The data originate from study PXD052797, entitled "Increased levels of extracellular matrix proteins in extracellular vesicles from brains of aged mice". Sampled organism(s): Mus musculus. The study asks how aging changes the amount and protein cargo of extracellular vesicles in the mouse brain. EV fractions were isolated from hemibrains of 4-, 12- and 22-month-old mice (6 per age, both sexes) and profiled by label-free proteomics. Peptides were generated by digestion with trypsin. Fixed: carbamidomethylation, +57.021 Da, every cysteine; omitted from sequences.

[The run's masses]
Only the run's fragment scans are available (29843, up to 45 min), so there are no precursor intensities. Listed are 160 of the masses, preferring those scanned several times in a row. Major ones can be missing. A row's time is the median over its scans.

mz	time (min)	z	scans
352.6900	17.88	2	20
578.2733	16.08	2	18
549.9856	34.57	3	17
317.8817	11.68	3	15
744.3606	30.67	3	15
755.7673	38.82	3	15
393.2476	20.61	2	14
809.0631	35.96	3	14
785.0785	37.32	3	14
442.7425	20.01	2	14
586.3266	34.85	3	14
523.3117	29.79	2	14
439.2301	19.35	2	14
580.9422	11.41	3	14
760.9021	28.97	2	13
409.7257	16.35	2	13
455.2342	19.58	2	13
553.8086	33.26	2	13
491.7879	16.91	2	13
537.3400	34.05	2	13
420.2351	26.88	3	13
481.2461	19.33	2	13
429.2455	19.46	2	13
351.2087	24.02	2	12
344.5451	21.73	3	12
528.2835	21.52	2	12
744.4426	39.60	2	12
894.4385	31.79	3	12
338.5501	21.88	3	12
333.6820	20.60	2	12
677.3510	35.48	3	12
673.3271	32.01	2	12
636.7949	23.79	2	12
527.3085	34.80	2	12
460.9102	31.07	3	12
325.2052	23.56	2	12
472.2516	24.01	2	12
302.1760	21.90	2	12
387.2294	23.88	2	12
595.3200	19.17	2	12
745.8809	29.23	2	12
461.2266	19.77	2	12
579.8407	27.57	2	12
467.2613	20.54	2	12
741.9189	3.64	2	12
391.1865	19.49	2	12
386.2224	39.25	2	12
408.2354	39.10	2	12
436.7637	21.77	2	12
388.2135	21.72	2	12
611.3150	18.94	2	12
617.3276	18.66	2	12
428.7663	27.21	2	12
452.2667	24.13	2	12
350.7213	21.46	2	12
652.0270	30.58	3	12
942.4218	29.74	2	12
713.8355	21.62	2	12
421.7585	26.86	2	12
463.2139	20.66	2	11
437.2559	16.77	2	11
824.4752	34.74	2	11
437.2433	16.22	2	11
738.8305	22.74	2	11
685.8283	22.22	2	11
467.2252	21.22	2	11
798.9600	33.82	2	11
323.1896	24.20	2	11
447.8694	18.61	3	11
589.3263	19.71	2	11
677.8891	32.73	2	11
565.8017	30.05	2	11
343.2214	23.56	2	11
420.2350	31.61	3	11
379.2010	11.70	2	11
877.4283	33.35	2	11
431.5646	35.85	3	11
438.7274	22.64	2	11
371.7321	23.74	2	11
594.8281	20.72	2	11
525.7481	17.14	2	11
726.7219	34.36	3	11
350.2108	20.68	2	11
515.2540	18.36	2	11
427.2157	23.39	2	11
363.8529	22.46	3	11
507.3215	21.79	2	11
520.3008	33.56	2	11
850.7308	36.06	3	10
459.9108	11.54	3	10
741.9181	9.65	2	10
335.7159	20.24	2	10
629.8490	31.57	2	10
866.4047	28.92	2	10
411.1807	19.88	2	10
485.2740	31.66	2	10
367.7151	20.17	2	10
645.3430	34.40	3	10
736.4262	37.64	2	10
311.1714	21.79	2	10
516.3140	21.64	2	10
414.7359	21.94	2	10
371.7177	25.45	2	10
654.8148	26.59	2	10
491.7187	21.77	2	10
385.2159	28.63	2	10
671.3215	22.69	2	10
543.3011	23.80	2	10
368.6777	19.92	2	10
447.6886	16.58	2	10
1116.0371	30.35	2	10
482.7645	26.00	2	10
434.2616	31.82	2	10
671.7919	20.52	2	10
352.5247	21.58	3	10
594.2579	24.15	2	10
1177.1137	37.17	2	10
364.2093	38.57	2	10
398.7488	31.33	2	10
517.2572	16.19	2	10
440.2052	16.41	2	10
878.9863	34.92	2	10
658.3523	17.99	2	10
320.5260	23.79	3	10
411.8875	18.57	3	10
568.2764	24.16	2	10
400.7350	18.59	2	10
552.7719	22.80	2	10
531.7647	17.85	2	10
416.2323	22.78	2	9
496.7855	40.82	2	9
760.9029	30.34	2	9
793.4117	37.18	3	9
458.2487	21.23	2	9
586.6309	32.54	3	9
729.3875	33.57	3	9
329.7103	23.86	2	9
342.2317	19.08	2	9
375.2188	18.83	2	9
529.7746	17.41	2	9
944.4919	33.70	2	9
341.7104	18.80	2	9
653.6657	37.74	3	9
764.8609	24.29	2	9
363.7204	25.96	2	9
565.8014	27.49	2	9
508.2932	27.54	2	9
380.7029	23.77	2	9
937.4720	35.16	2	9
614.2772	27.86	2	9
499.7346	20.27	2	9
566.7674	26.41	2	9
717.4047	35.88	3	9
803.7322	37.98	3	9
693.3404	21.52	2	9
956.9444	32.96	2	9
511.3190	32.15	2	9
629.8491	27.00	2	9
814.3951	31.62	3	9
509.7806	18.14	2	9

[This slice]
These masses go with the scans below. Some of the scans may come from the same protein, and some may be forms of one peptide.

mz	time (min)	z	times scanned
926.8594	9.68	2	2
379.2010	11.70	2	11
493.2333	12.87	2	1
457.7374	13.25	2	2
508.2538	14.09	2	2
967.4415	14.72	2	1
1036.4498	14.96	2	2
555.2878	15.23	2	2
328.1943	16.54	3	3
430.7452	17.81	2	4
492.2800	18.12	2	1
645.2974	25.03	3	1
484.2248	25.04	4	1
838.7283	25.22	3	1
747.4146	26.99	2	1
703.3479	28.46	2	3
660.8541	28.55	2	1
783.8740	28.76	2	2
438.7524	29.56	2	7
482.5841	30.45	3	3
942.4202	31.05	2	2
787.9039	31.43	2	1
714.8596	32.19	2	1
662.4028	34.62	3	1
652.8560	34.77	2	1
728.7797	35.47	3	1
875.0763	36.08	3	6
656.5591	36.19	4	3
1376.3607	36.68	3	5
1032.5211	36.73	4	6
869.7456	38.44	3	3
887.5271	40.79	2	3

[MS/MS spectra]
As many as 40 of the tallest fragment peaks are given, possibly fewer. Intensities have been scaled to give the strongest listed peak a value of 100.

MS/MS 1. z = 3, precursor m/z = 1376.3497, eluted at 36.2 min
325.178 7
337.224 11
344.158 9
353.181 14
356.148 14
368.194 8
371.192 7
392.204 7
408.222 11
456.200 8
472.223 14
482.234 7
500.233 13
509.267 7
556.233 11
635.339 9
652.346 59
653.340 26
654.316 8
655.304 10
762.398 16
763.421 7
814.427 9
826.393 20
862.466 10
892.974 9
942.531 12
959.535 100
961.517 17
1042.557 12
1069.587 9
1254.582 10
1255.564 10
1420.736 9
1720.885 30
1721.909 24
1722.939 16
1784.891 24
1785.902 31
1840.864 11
Assignment: SQQQKPEEEAVSSSQSPTATEIPGPLGSGLM(ox)PPLPFFNK
Assignment confidence: highly likely, 90%
Protein: Reticulon-1 (Rtn1, Q8K0T0)
Fragment matches:
m/z 959.535: y8
m/z 652.346: y5
m/z 826.393: b7
m/z 356.148: int(PEE)
m/z 472.223: b4
m/z 500.233: int(PTATE)
m/z 408.222: y3
m/z 1254.582: b11
m/z 862.466: y7
m/z 892.974: y17(2+)
m/z 344.158: b3
m/z 1420.736: y13
m/z 371.192: int(PTAT)

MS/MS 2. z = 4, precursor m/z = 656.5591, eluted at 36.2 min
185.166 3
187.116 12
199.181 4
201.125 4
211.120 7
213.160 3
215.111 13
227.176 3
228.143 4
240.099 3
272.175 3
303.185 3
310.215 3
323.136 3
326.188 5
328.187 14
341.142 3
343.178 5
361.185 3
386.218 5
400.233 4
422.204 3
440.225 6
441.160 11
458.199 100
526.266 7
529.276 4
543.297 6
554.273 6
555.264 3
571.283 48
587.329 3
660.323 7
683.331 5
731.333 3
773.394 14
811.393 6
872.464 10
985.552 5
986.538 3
Assignment: EQTVQYILTM(ox)VDDM(ox)LQENHQR
Assignment confidence: about even, 60%
Other possibilities: something unlisted, about even, 40%
Protein: V-type proton ATPase subunit H (Atp6v1h, Q8BVE3), if the peptide is right
Fragment matches:
m/z 811.393: y6
m/z 554.273: y4
m/z 683.331: y5
m/z 240.099: b2-18
m/z 341.142: b3-18
m/z 731.333: b6-18
Looks chimeric with: DVLLVLMEGAPR (2+, m/z 656.87): b3 328.187, y4 400.233, y5 529.276, y7 773.394, y8 872.464, y9 985.552

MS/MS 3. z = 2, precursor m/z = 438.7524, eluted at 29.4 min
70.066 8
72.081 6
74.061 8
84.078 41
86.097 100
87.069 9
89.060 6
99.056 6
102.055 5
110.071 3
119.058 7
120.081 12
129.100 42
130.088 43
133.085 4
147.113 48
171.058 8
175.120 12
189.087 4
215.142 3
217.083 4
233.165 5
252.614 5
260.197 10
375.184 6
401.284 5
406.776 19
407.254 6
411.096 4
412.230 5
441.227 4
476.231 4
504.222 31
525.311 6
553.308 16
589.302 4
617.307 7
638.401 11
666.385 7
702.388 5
Assignment: RAM(ox)ELLK
Assignment confidence: highly likely, 95%
Protein: Large ribosomal subunit protein eL36 (Rpl36, P47964) (or a close relative)
Fragment matches:
m/z 86.097: imm(L/I)
m/z 147.113: y1
m/z 130.088: y1-17
m/z 504.222: b4
m/z 553.308: b5-64
m/z 260.197: y2
m/z 617.307: b5
m/z 375.184: b3
m/z 102.055: imm(E)
m/z 252.614: b4(2+)
m/z 702.388: y6-18
m/z 476.231: a4

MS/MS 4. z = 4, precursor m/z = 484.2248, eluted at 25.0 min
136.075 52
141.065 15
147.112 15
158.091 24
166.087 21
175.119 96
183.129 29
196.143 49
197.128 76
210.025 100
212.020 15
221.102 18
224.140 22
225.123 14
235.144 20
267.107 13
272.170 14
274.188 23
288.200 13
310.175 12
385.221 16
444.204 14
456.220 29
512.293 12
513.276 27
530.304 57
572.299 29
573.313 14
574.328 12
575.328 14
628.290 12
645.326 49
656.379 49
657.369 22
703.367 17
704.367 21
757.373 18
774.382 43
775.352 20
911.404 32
Assignment: QLVM(ox)NHM(ox)HHEDQQVR
Assignment confidence: highly likely, 90%
Protein: V-type proton ATPase subunit H (Atp6v1h, Q8BVE3)
Fragment matches:
m/z 175.119: y1
m/z 530.304: y4
m/z 645.326: y5
m/z 774.382: y6
m/z 456.220: y7(2+)
m/z 513.276: y4-17
m/z 158.091: y1-17
m/z 274.188: y2
m/z 224.140: b2-18
m/z 385.221: y3-17
m/z 225.123: b2-17
m/z 512.293: y4-18

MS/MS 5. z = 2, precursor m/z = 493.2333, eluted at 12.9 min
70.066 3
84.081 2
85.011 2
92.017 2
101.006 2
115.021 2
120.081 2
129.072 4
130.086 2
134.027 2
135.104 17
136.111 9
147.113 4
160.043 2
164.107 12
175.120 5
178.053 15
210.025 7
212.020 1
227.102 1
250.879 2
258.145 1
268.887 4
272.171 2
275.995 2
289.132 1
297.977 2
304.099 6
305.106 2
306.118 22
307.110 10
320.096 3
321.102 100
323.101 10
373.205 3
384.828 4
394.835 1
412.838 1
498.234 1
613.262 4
Assignment: DREPDPEK
Assignment confidence: highly likely, 90%
Protein: Synaptotagmin-13 (Syt13, Q9EQT6)
Fragment matches:
m/z 147.113: y1
m/z 613.262: b5
m/z 70.066: imm(P)
m/z 373.205: y3
m/z 130.086: y1-17
m/z 84.081: imm(K-17)
m/z 498.234: b4
m/z 258.145: y2-18

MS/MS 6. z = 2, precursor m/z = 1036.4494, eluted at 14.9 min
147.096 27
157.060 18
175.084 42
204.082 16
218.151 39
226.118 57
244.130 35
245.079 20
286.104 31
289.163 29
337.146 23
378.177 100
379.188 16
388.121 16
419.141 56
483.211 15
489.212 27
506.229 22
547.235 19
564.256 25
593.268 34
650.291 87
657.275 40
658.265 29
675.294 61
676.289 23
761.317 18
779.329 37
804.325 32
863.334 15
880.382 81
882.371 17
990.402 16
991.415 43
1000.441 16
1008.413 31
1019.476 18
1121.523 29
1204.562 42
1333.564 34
Assignment: SSEDKQEM(ox)LQTEGSQCAK
Assignment confidence: almost certain, 99%
Protein: V-type proton ATPase subunit H (Atp6v1h, Q8BVE3)
Fragment matches:
m/z 378.177: y3
m/z 650.291: y6
m/z 880.382: y8
m/z 675.294: b6
m/z 419.141: b4
m/z 991.415: y9-17
m/z 1204.562: y11-64
m/z 657.275: b6-18
m/z 218.151: y2
m/z 779.329: y7
m/z 244.130: int(DK)
m/z 593.268: y5
m/z 804.325: b7
m/z 286.104: b3-18
m/z 658.265: b6-17
m/z 1121.523: y10
m/z 489.212: y4-17
m/z 506.229: y4
m/z 547.235: b5
m/z 761.317: y7-18
m/z 157.060: b2-18

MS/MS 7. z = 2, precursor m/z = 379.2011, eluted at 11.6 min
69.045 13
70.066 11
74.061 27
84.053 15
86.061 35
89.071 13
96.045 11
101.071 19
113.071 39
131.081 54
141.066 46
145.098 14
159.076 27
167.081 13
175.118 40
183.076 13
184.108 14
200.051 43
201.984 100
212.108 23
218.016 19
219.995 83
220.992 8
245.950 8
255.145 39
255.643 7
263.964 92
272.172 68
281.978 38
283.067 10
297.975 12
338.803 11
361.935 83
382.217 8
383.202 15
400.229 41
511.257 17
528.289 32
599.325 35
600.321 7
Assignment: GTAQQPR
Assignment confidence: almost certain, 99%
Protein: V-type proton ATPase 16 kDa proteolipid subunit c (Atp6v0c, P63082) (or a close relative)
Fragment matches:
m/z 272.172: y2
m/z 131.081: a2
m/z 141.066: b2-18
m/z 400.229: y3
m/z 175.118: y1
m/z 255.145: y2-17
m/z 599.325: y5
m/z 528.289: y4
m/z 74.061: imm(T)
m/z 159.076: b2
m/z 101.071: imm(Q)
m/z 511.257: y4-17
m/z 383.202: y3-17
m/z 70.066: imm(P)
m/z 382.217: y3-18

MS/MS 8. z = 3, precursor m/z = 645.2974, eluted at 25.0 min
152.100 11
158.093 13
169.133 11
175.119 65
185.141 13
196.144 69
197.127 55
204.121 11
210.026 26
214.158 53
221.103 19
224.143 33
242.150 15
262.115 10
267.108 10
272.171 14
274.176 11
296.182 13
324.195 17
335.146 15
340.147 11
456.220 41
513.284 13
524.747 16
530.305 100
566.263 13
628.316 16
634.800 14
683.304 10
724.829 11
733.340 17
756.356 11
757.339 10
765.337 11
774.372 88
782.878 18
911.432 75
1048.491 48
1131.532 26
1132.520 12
Same neutral mass as scan 4, at another charge and at about the same time. Shared peaks include scan 4's y1, y4, y6 and y7(2+).
Assignment: QLVM(ox)NHM(ox)HHEDQQVR
Assignment confidence: highly likely, 90%
Protein: V-type proton ATPase subunit H (Atp6v1h, Q8BVE3)
Fragment matches:
m/z 530.305: y4
m/z 774.372: y6
m/z 911.432: y7
m/z 175.119: y1
m/z 1048.491: y8
m/z 456.220: y7(2+)
m/z 1131.532: y9-64
m/z 324.195: b3-17
m/z 524.747: y8(2+)
m/z 242.150: b2
m/z 158.093: y1-17
m/z 756.356: y6-18
m/z 267.108: int(HE)

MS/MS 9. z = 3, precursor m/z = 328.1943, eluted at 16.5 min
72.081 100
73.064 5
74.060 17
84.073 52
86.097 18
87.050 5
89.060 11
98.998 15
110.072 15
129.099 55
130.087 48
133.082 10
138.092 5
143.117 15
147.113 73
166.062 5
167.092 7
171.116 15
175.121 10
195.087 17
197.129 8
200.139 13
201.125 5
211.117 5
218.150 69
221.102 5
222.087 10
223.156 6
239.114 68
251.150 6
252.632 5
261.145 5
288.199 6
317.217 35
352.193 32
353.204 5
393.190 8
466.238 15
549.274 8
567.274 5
Assignment: THINTVVAK
Assignment confidence: almost certain, 99%
Protein: Reticulon-1 (Rtn1, Q8K0T0)
Fragment matches:
m/z 72.081: imm(V)
m/z 147.113: y1
m/z 218.150: y2
m/z 239.114: b2
m/z 130.087: y1-17
m/z 317.217: y3
m/z 352.193: b3
m/z 86.097: imm(L/I)
m/z 74.060: y1(2+)
m/z 110.072: imm(H)
m/z 466.238: b4
m/z 200.139: y2-18
m/z 549.274: b5-18
m/z 251.150: int(HI)
m/z 223.156: int(HI-28)
m/z 221.102: b2-18
m/z 211.117: a2
m/z 201.125: y2-17

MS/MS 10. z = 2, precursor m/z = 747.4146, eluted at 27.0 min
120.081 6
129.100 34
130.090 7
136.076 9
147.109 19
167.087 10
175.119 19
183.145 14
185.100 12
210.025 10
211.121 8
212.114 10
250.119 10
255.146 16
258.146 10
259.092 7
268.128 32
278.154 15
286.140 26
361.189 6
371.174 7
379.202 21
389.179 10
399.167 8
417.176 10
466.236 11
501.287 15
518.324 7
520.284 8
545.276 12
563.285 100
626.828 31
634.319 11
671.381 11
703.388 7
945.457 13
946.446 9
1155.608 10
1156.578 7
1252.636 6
Assignment: KLPPICNGLPTQR
Assignment confidence: almost certain, 99%
Protein: Thioredoxin-related transmembrane protein 2 (Tmx2, Q9D710)
Fragment matches:
m/z 626.828: y11(2+)
m/z 175.119: y1
m/z 501.287: y4
m/z 945.457: y8
m/z 671.381: y6
m/z 1155.608: y10
m/z 1252.636: y11

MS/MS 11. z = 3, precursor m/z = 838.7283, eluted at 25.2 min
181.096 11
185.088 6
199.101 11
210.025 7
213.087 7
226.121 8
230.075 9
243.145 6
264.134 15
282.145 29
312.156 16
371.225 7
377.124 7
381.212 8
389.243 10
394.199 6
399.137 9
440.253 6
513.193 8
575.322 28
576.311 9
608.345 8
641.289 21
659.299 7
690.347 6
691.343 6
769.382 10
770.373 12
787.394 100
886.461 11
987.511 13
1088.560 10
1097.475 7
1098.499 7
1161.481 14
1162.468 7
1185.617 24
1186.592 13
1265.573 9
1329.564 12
Assignment: GGDM(ox)SEEKPVDPAPTTVPDGENKK
Assignment confidence: highly likely, 90%
Protein: Thioredoxin-related transmembrane protein 2 (Tmx2, Q9D710)
Fragment matches:
m/z 787.394: y7
m/z 575.322: y5
m/z 1185.617: y11
m/z 641.289: int(PDGENK)
m/z 312.156: int(PVD)
m/z 1161.481: b11
m/z 987.511: y9
m/z 1329.564: b13
m/z 770.373: y7-17
m/z 886.461: y8
m/z 389.243: y3
m/z 769.382: y7-18
m/z 1088.560: y10
m/z 230.075: b3
m/z 1265.573: b13-64
m/z 513.193: int(PDGEN)
m/z 1097.475: b11-64
m/z 213.087: int(DP)
m/z 440.253: int(KPVD)
m/z 394.199: y7(2+)
m/z 690.347: y6
m/z 243.145: int(NK)

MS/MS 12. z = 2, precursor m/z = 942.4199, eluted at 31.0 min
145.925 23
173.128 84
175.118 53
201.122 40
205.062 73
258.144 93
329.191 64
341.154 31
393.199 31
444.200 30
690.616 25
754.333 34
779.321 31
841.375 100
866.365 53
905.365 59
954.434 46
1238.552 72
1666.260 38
Assignment: unassigned

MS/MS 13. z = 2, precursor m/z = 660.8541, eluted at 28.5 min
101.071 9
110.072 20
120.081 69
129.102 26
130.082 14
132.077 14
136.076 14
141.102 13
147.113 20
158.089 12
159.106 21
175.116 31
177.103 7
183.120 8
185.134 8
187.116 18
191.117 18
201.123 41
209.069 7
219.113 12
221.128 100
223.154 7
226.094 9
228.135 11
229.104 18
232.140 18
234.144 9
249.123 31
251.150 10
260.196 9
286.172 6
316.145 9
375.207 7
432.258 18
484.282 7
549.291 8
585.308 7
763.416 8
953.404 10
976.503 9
Assignment: TFINLM(ox)THISK
Assignment confidence: highly likely, 90%
Protein: V-type proton ATPase subunit H (Atp6v1h, Q8BVE3)
Fragment matches:
m/z 221.128: a2
m/z 120.081: imm(F)
m/z 249.123: b2
m/z 129.102: y1-18
m/z 110.072: imm(H)
m/z 147.113: y1
m/z 234.144: y2
m/z 484.282: y4

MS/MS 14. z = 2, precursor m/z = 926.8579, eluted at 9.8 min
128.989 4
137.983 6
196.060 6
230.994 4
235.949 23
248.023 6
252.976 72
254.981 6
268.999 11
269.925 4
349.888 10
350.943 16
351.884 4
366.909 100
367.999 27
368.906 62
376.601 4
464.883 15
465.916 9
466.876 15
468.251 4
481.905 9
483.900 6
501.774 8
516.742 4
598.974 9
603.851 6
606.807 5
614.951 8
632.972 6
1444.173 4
Assignment: not identified

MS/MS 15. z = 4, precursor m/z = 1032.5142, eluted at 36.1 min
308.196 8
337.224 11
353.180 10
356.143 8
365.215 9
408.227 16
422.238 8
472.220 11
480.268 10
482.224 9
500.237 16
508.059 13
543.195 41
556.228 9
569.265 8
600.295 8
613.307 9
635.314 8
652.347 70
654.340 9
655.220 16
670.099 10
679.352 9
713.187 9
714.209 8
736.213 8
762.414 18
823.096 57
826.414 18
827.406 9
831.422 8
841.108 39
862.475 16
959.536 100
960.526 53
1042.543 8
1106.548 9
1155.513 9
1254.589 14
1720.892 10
Same neutral mass as scan 1, in a different charge state and at about the same time. Shared peaks include that scan's b4, b11, y3, y5, y7 and y8.
Assignment: SQQQKPEEEAVSSSQSPTATEIPGPLGSGLM(ox)PPLPFFNK
Assignment confidence: about even, 60%
Other possibilities: something unlisted, about even, 40%
Protein: Reticulon-1 (Rtn1, Q8K0T0), if the peptide is right
Fragment matches:
m/z 959.536: y8
m/z 652.347: y5
m/z 826.414: b7
m/z 500.237: int(PTATE)
m/z 862.475: y7
m/z 408.227: y3
m/z 1254.589: b11
m/z 472.220: b4
m/z 480.268: y8(2+)
m/z 1155.513: b10
m/z 679.352: b6-18
m/z 1106.548: y9
m/z 365.215: int(IPGP)
m/z 308.196: int(PPL)
m/z 635.314: y5-17
m/z 422.238: int(PGPLG)
m/z 356.143: int(PEE)
m/z 569.265: b10-18(2+)

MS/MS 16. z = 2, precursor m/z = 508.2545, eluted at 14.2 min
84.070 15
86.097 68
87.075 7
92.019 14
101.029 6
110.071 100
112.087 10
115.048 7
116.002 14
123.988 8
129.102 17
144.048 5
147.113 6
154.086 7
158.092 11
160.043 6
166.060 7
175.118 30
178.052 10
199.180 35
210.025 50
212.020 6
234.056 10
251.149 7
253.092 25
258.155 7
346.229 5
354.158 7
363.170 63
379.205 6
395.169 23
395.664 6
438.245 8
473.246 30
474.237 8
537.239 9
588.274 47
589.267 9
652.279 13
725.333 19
Assignment: LIHDTNM(ox)R
Assignment confidence: almost certain, 99%
Protein: Synaptic vesicle glycoprotein 2C (Sv2c, Q69ZS6)
Fragment matches:
m/z 110.071: imm(H)
m/z 86.097: imm(L/I)
m/z 363.170: y6-64(2+)
m/z 588.274: y5-64
m/z 199.180: a2
m/z 175.118: y1
m/z 473.246: y4-64
m/z 395.169: y6(2+)
m/z 725.333: y6-64
m/z 652.279: y5
m/z 158.092: y1-17
m/z 112.087: imm(R-17)
m/z 537.239: y4
m/z 258.155: y2-64
m/z 346.229: b3-18

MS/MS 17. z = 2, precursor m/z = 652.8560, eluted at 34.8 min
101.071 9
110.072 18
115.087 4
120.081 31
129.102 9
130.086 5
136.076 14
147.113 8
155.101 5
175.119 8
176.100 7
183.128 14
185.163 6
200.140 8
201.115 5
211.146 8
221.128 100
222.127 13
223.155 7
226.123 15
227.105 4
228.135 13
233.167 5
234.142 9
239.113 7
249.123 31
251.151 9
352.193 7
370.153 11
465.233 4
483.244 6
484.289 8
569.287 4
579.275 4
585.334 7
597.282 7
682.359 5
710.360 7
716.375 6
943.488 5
Compared with scan 13, this peptide measures about 16.00 Da lighter. Recurring here: scan 13's b2, y1, y2 and y4.
Assignment: TFINLMTHISK
Assignment confidence: almost certain, 99%
Protein: V-type proton ATPase subunit H (Atp6v1h, Q8BVE3)
Fragment matches:
m/z 221.128: a2
m/z 249.123: b2
m/z 120.081: imm(F)
m/z 110.072: imm(H)
m/z 228.135: int(IN)
m/z 370.153: int(MTH)
m/z 129.102: y1-18
m/z 234.142: y2
m/z 251.151: int(HI)
m/z 484.289: y4
m/z 200.140: int(IN-28)
m/z 147.113: y1
m/z 239.113: int(TH)
m/z 223.155: int(HI-28)
m/z 585.334: y5
m/z 716.375: y6
m/z 943.488: y8
m/z 130.086: y1-17

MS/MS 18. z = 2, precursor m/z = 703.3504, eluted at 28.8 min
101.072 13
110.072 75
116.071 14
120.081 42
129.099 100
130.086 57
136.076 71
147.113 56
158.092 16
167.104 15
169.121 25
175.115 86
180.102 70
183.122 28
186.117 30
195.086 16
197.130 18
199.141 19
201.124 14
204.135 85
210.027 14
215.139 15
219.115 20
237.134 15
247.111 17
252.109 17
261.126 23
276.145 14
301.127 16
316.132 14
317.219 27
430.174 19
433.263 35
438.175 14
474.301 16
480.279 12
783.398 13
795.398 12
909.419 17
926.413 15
Assignment: LM(ox)VHNWEYLGK
Assignment confidence: almost certain, 99%
Protein: V-type proton ATPase subunit H (Atp6v1h, Q8BVE3)
Fragment matches:
m/z 204.135: y2
m/z 110.072: imm(H)
m/z 136.076: imm(Y)
m/z 130.086: y1-17
m/z 147.113: y1
m/z 317.219: y3
m/z 261.126: b2
m/z 430.174: int(NWE)
m/z 197.130: b2-64
m/z 926.413: b7
m/z 480.279: y4
m/z 795.398: y6

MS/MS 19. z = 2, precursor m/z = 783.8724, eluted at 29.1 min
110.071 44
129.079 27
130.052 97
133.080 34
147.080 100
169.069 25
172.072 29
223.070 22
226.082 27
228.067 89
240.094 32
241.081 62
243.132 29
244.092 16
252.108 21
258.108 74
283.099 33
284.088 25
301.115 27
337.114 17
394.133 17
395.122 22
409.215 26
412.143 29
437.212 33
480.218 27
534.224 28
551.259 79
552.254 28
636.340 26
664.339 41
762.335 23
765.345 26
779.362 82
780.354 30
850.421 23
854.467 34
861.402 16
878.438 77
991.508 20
Assignment: unknown

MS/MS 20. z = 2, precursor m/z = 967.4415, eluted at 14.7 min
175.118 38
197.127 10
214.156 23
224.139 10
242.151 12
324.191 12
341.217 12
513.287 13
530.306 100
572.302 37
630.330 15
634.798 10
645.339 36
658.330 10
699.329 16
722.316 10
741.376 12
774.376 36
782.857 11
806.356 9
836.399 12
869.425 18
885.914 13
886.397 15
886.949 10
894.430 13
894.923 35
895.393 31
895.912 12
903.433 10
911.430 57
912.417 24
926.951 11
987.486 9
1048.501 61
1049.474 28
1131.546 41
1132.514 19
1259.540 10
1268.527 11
The same neutral mass as scan 4, at another charge, but 10 min earlier. Shared peaks include that scan's y1, y4, y5 and y6.
Assignment: QLVM(ox)NHM(ox)HHEDQQVR
Assignment confidence: almost certain, 99%
Protein: V-type proton ATPase subunit H (Atp6v1h, Q8BVE3)
Fragment matches:
m/z 530.306: y4
m/z 1048.501: y8
m/z 911.430: y7
m/z 175.118: y1
m/z 774.376: y6
m/z 645.339: y5
m/z 214.156: a2
m/z 886.397: b7
m/z 513.287: y4-17
m/z 242.151: b2
m/z 324.191: b3-17
m/z 341.217: b3
m/z 722.316: b6-17
m/z 224.139: b2-18

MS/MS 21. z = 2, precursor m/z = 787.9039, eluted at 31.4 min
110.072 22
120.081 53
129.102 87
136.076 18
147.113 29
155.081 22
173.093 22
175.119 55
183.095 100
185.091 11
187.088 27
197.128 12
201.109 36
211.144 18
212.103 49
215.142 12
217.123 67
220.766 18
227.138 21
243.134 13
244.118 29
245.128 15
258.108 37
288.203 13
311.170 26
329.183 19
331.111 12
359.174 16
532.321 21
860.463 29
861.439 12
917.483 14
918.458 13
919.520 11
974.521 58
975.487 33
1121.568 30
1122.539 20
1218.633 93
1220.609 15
Assignment: EAGVPFGGPGSSPFLR
Assignment confidence: almost certain, 99%
Protein: Dopamine beta-hydroxylase (Dbh, Q64237)
Fragment matches:
m/z 1218.633: y12
m/z 175.119: y1
m/z 120.081: imm(F)
m/z 212.103: int(GGP)
m/z 258.108: b3
m/z 1121.568: y11
m/z 860.463: y8
m/z 173.093: a2
m/z 532.321: y4
m/z 359.174: int(PFGG)
m/z 917.483: y9
m/z 288.203: y2

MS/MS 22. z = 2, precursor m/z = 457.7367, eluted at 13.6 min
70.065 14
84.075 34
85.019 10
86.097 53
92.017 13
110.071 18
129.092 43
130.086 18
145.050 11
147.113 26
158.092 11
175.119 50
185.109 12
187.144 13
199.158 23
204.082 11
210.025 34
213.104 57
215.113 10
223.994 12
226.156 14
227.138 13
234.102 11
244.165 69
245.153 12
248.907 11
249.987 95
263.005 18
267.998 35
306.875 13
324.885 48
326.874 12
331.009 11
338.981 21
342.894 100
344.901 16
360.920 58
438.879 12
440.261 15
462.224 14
Assignment: TTLHETGR
Assignment confidence: highly likely, 85%
Other possibilities: something unlisted, less likely, 15%
Protein: Endosome/lysosome-associated apoptosis and autophagy regulator 1 (Elapor1, A2AFS3)
Fragment matches:
m/z 86.097: imm(L/I)
m/z 175.119: y1
m/z 110.071: imm(H)
m/z 462.224: y4
m/z 158.092: y1-17
m/z 215.113: y2-17

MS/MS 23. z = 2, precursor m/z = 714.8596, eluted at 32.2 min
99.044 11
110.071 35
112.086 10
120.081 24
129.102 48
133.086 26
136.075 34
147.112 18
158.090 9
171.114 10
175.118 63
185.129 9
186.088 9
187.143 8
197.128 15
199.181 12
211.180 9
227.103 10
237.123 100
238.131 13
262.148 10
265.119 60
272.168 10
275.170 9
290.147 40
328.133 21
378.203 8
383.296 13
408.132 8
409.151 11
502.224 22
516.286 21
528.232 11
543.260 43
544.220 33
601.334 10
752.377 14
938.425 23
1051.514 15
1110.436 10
Assignment: TYIIGELHPDDR
Assignment confidence: almost certain, 99%
Protein: Cytochrome b5 (Cyb5a, P56395)
Fragment matches:
m/z 237.123: a2
m/z 175.118: y1
m/z 265.119: b2
m/z 290.147: y2
m/z 110.071: imm(H)
m/z 136.075: imm(Y)
m/z 938.425: y8
m/z 502.224: y4
m/z 1051.514: y9
m/z 752.377: y6
m/z 171.114: int(IG)
m/z 112.086: imm(R-17)
m/z 158.090: y1-17
m/z 378.203: b3

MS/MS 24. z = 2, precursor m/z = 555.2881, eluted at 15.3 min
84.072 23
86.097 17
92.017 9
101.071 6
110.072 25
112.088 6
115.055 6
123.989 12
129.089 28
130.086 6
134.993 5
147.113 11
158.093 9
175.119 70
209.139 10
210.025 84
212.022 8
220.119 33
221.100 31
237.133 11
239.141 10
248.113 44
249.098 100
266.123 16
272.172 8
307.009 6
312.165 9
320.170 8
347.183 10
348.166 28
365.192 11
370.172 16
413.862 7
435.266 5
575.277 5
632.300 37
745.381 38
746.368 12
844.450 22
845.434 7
Assignment: QHVLGTSPDR
Assignment confidence: almost certain, 99%
Protein: Protein THEM6 (Them6, Q80ZW2)
Fragment matches:
m/z 249.098: b2-17
m/z 175.119: y1
m/z 248.113: b2-18
m/z 745.381: y7
m/z 632.300: y6
m/z 348.166: b3-17
m/z 110.072: imm(H)
m/z 844.450: y8
m/z 86.097: imm(L/I)
m/z 266.123: b2
m/z 370.172: y3-17
m/z 365.192: b3
m/z 237.133: int(HV)
m/z 209.139: int(HV-28)
m/z 347.183: b3-18
m/z 158.093: y1-17
m/z 101.071: a1
m/z 112.088: imm(R-17)
m/z 575.277: y5

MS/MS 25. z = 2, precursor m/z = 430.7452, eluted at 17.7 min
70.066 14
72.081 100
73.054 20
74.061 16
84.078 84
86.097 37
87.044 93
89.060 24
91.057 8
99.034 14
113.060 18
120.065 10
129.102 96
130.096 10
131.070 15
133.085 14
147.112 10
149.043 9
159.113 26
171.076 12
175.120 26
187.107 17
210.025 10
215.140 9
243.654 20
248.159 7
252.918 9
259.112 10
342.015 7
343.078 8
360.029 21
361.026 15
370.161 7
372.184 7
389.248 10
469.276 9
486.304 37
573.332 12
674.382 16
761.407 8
Assignment: VSTSPLTR
Assignment confidence: almost certain, 99%
Protein: Thioredoxin-related transmembrane protein 2 (Tmx2, Q9D710)
Fragment matches:
m/z 72.081: imm(V)
m/z 486.304: y4
m/z 86.097: imm(L/I)
m/z 159.113: a2
m/z 175.120: y1
m/z 243.654: y4(2+)
m/z 187.107: b2
m/z 74.061: imm(T)
m/z 674.382: y6
m/z 70.066: imm(P)
m/z 573.332: y5
m/z 389.248: y3
m/z 469.276: y4-17
m/z 761.407: y7

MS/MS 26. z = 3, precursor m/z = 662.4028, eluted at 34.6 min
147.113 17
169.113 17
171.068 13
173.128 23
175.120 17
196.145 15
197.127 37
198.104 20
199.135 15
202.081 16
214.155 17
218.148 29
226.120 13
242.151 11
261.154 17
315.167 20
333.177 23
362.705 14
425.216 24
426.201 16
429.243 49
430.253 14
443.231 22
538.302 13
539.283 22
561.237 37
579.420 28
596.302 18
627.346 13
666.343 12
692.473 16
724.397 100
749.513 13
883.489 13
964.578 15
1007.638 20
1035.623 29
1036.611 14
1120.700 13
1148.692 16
Assignment: RPLLVLGSQALLPPTPANK
Assignment confidence: almost certain, 99%
Protein: 2-hydroxyacyl-CoA lyase 2 (Ilvbl, Q8BU33)
Fragment matches:
m/z 724.397: y7
m/z 429.243: y4
m/z 1035.623: b10
m/z 1007.638: a10
m/z 315.167: y3-17
m/z 147.113: y1
m/z 261.154: y2
m/z 175.120: b3-18(2+)
m/z 692.473: b6
m/z 964.578: b9
m/z 362.705: y7(2+)
m/z 749.513: b7
m/z 627.346: y6

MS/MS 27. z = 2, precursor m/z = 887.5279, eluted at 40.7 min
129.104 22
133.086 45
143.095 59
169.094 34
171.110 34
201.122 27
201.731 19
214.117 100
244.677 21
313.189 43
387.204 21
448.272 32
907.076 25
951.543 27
Assignment: AAAVLGNLIFGSLVSITK
Assignment confidence: about even, 60%
Other possibilities: something unlisted, about even, 40%
Protein: Synaptic vesicle glycoprotein 2C (Sv2c, Q69ZS6), if the peptide is right
Fragment matches:
m/z 214.117: b3
m/z 313.189: b4
m/z 448.272: y4
m/z 951.543: y9
m/z 129.104: y1-18

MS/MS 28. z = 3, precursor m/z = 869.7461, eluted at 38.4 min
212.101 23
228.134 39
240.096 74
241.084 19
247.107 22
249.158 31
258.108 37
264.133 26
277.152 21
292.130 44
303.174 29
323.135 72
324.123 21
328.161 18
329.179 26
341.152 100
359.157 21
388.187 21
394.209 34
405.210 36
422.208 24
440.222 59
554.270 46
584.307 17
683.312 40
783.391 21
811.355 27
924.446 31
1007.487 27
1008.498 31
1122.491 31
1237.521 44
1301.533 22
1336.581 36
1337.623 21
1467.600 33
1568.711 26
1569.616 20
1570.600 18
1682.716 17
Assignment: EQTVQYILTMVDDM(ox)LQENHQR
Assignment confidence: highly likely, 85%
Other possibilities: something unlisted, less likely, 15%
Protein: V-type proton ATPase subunit H (Atp6v1h, Q8BVE3)
Fragment matches:
m/z 240.096: b2-18
m/z 554.270: y4
m/z 683.312: y5
m/z 258.108: b2
m/z 405.210: int(QYI)
m/z 924.446: y7
m/z 1008.498: y8-64+i
m/z 303.174: y2
m/z 1007.487: y8-64
m/z 811.355: y6
m/z 329.179: int(QTV)
m/z 1301.533: y10
m/z 359.157: b3
m/z 241.084: b2-17

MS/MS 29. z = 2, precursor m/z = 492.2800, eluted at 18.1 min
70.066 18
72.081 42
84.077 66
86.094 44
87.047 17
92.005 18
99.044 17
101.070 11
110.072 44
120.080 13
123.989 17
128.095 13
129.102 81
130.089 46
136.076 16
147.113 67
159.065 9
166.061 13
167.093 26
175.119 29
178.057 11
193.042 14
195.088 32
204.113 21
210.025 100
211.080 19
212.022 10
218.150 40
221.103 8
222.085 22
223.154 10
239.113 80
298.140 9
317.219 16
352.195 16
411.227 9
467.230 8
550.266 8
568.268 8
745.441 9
Against scan 9, the neutral mass is about 0.98 Da heavier. Shared peaks include scan 9's b2, b3, y1, y2 and y3. Shifted by that mass: that scan's b4 to 467.230.
Assignment: THIN(deam)TVVAK
Assignment confidence: almost certain, 98%
Protein: Reticulon-1 (Rtn1, Q8K0T0)
Fragment matches:
m/z 129.102: y1-18
m/z 239.113: b2
m/z 147.113: y1
m/z 86.094: imm(L/I)
m/z 110.072: imm(H)
m/z 72.081: imm(V)
m/z 218.150: y2
m/z 352.195: b3
m/z 317.219: y3
m/z 745.441: y7
m/z 467.230: b4
m/z 550.266: b5-18
m/z 568.268: b5
m/z 221.103: b2-18

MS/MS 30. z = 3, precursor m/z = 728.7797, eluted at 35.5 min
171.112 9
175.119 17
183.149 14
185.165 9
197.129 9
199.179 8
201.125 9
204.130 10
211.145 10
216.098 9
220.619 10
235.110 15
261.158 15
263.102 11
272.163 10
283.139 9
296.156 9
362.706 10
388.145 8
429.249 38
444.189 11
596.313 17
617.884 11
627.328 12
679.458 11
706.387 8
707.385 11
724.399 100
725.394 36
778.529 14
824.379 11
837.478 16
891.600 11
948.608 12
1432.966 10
Compared with scan 26, the neutral mass is about 199.13 Da heavier. Recurring here: that scan's y2, y4, y7 and y7(2+). Shifted by that mass: that scan's b6 to 891.600 (b8 here).
Assignment: AKRPLLVLGSQALLPPTPANK
Assignment confidence: highly likely, 90%
Protein: 2-hydroxyacyl-CoA lyase 2 (Ilvbl, Q8BU33)
Fragment matches:
m/z 724.399: y7
m/z 429.249: y4
m/z 837.478: y8
m/z 261.158: y2
m/z 183.149: int(PL-28)
m/z 778.529: b7
m/z 707.385: y7-17
m/z 891.600: b8
m/z 617.884: b12(2+)
m/z 679.458: b6
m/z 211.145: int(PL)
m/z 362.706: y7(2+)
m/z 216.098: int(SQ)
m/z 171.112: int(LG)
m/z 283.139: int(PAN)
m/z 706.387: y7-18

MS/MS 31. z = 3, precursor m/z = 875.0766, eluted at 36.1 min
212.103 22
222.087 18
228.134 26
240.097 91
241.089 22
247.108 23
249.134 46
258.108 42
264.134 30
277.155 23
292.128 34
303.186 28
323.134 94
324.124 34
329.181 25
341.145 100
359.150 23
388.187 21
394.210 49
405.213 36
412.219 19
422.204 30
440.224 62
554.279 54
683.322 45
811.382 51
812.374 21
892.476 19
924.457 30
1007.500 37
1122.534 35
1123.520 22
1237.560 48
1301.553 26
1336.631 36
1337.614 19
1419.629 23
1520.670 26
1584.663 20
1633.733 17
Relative to scan 28, this peptide measures about 15.99 Da heavier. The peaks in common include scan 28's b2, b3, y4, y5, y7 and y10.
Assignment: EQTVQYILTM(ox)VDDM(ox)LQENHQR
Assignment confidence: highly likely, 90%
Protein: V-type proton ATPase subunit H (Atp6v1h, Q8BVE3)
Fragment matches:
m/z 341.145: b3-18
m/z 240.097: b2-18
m/z 554.279: y4
m/z 811.382: y6
m/z 1237.560: y10-64
m/z 683.322: y5
m/z 258.108: b2
m/z 1007.500: y8-64
m/z 1336.631: y11-64
m/z 405.213: int(QYI)
m/z 1122.534: y9-64
m/z 924.457: y7
m/z 1301.553: y10
m/z 329.181: int(QTV)
m/z 359.150: b3

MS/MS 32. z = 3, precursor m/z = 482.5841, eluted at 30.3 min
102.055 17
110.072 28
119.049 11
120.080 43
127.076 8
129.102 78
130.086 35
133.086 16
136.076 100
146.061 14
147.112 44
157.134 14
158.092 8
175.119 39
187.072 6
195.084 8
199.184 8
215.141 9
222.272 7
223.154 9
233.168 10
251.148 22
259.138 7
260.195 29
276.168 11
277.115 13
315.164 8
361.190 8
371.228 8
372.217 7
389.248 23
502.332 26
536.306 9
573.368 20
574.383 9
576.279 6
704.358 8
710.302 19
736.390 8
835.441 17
Assignment: HLQSDEYALLTR
Assignment confidence: almost certain, 99%
Protein: Synaptic vesicle glycoprotein 2C (Sv2c, Q69ZS6)
Fragment matches:
m/z 136.076: imm(Y)
m/z 175.119: y1
m/z 110.072: imm(H)
m/z 502.332: y4
m/z 389.248: y3
m/z 251.148: b2
m/z 573.368: y5
m/z 710.302: b6
m/z 102.055: imm(E)
m/z 276.168: y2
m/z 223.154: a2
m/z 158.092: y1-17
m/z 361.190: b3-18
m/z 259.138: y2-17
m/z 372.217: y3-17

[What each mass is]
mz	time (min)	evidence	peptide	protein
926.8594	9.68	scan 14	no label	-
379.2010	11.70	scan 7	GTAQQPR	Atp6v0c (or a close relative)
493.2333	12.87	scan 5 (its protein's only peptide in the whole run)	DREPDPEK	Syt13 (rests on one peptide)
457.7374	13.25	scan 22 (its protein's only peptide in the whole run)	TTLHETGR	Elapor1 (rests on one peptide)
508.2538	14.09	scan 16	LIHDTNM(ox)R	Sv2c
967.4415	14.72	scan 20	QLVM(ox)NHM(ox)HHEDQQVR	Atp6v1h
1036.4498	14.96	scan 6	SSEDKQEM(ox)LQTEGSQCAK	Atp6v1h
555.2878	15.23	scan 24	QHVLGTSPDR	Them6
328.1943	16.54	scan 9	THINTVVAK	Rtn1
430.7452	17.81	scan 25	VSTSPLTR	Tmx2
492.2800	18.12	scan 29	THIN(deam)TVVAK	Rtn1
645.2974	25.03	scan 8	QLVM(ox)NHM(ox)HHEDQQVR	Atp6v1h
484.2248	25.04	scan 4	QLVM(ox)NHM(ox)HHEDQQVR	Atp6v1h
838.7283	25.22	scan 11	GGDM(ox)SEEKPVDPAPTTVPDGENKK	Tmx2
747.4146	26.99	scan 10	KLPPICNGLPTQR	Tmx2
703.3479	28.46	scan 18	LM(ox)VHNWEYLGK	Atp6v1h
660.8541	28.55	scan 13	TFINLM(ox)THISK	Atp6v1h
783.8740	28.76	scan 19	no label	-
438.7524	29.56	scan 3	RAM(ox)ELLK	Rpl36 (or a close relative)
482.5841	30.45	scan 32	HLQSDEYALLTR	Sv2c
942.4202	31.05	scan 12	no label	-
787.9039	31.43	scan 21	EAGVPFGGPGSSPFLR	Dbh
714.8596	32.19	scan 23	TYIIGELHPDDR	Cyb5a
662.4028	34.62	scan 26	RPLLVLGSQALLPPTPANK	Ilvbl
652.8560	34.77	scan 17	TFINLMTHISK	Atp6v1h
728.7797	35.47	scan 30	AKRPLLVLGSQALLPPTPANK	Ilvbl
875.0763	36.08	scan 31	EQTVQYILTM(ox)VDDM(ox)LQENHQR	Atp6v1h
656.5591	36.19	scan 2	EQTVQYILTM(ox)VDDM(ox)LQENHQR (uncertain)	Atp6v1h, if the peptide is right
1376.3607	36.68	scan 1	SQQQKPEEEAVSSSQSPTATEIPGPLGSGLM(ox)PPLPFFNK	Rtn1
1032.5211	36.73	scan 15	SQQQKPEEEAVSSSQSPTATEIPGPLGSGLM(ox)PPLPFFNK (uncertain)	Rtn1, if the peptide is right
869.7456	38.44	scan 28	EQTVQYILTMVDDM(ox)LQENHQR	Atp6v1h
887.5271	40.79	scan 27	AAAVLGNLIFGSLVSITK (uncertain)	Sv2c, if the peptide is right

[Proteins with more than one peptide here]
- Scans 1, 9 and 29: 2 peptides of Reticulon-1 (Rtn1, Q8K0T0). These scans cover residues 552-590 and 759-767 of its 780 residues. Scan 15 may belong here too.
- Scans 4, 6, 8, 13, 17, 18, 20, 28 and 31: 5 peptides of V-type proton ATPase subunit H (Atp6v1h, Q8BVE3). These scans cover residues 58-107, 435-449 and 459-469 of its 483 residues. Scan 2 may belong here too.
- Scans 10, 11 and 25: 3 peptides of Thioredoxin-related transmembrane protein 2 (Tmx2, Q9D710). These scans cover residues 41-53, 208-215 and 270-293 of its 295 residues.
- Scans 16 and 32: 2 peptides of Synaptic vesicle glycoprotein 2C (Sv2c, Q69ZS6). These scans cover residues 362-369 and 460-471 of its 727 residues. Scan 27 may belong here too.
- Scans 26 and 30: 2 peptides of 2-hydroxyacyl-CoA lyase 2 (Ilvbl, Q8BU33). These scans cover residues 283-303 of its 632 residues.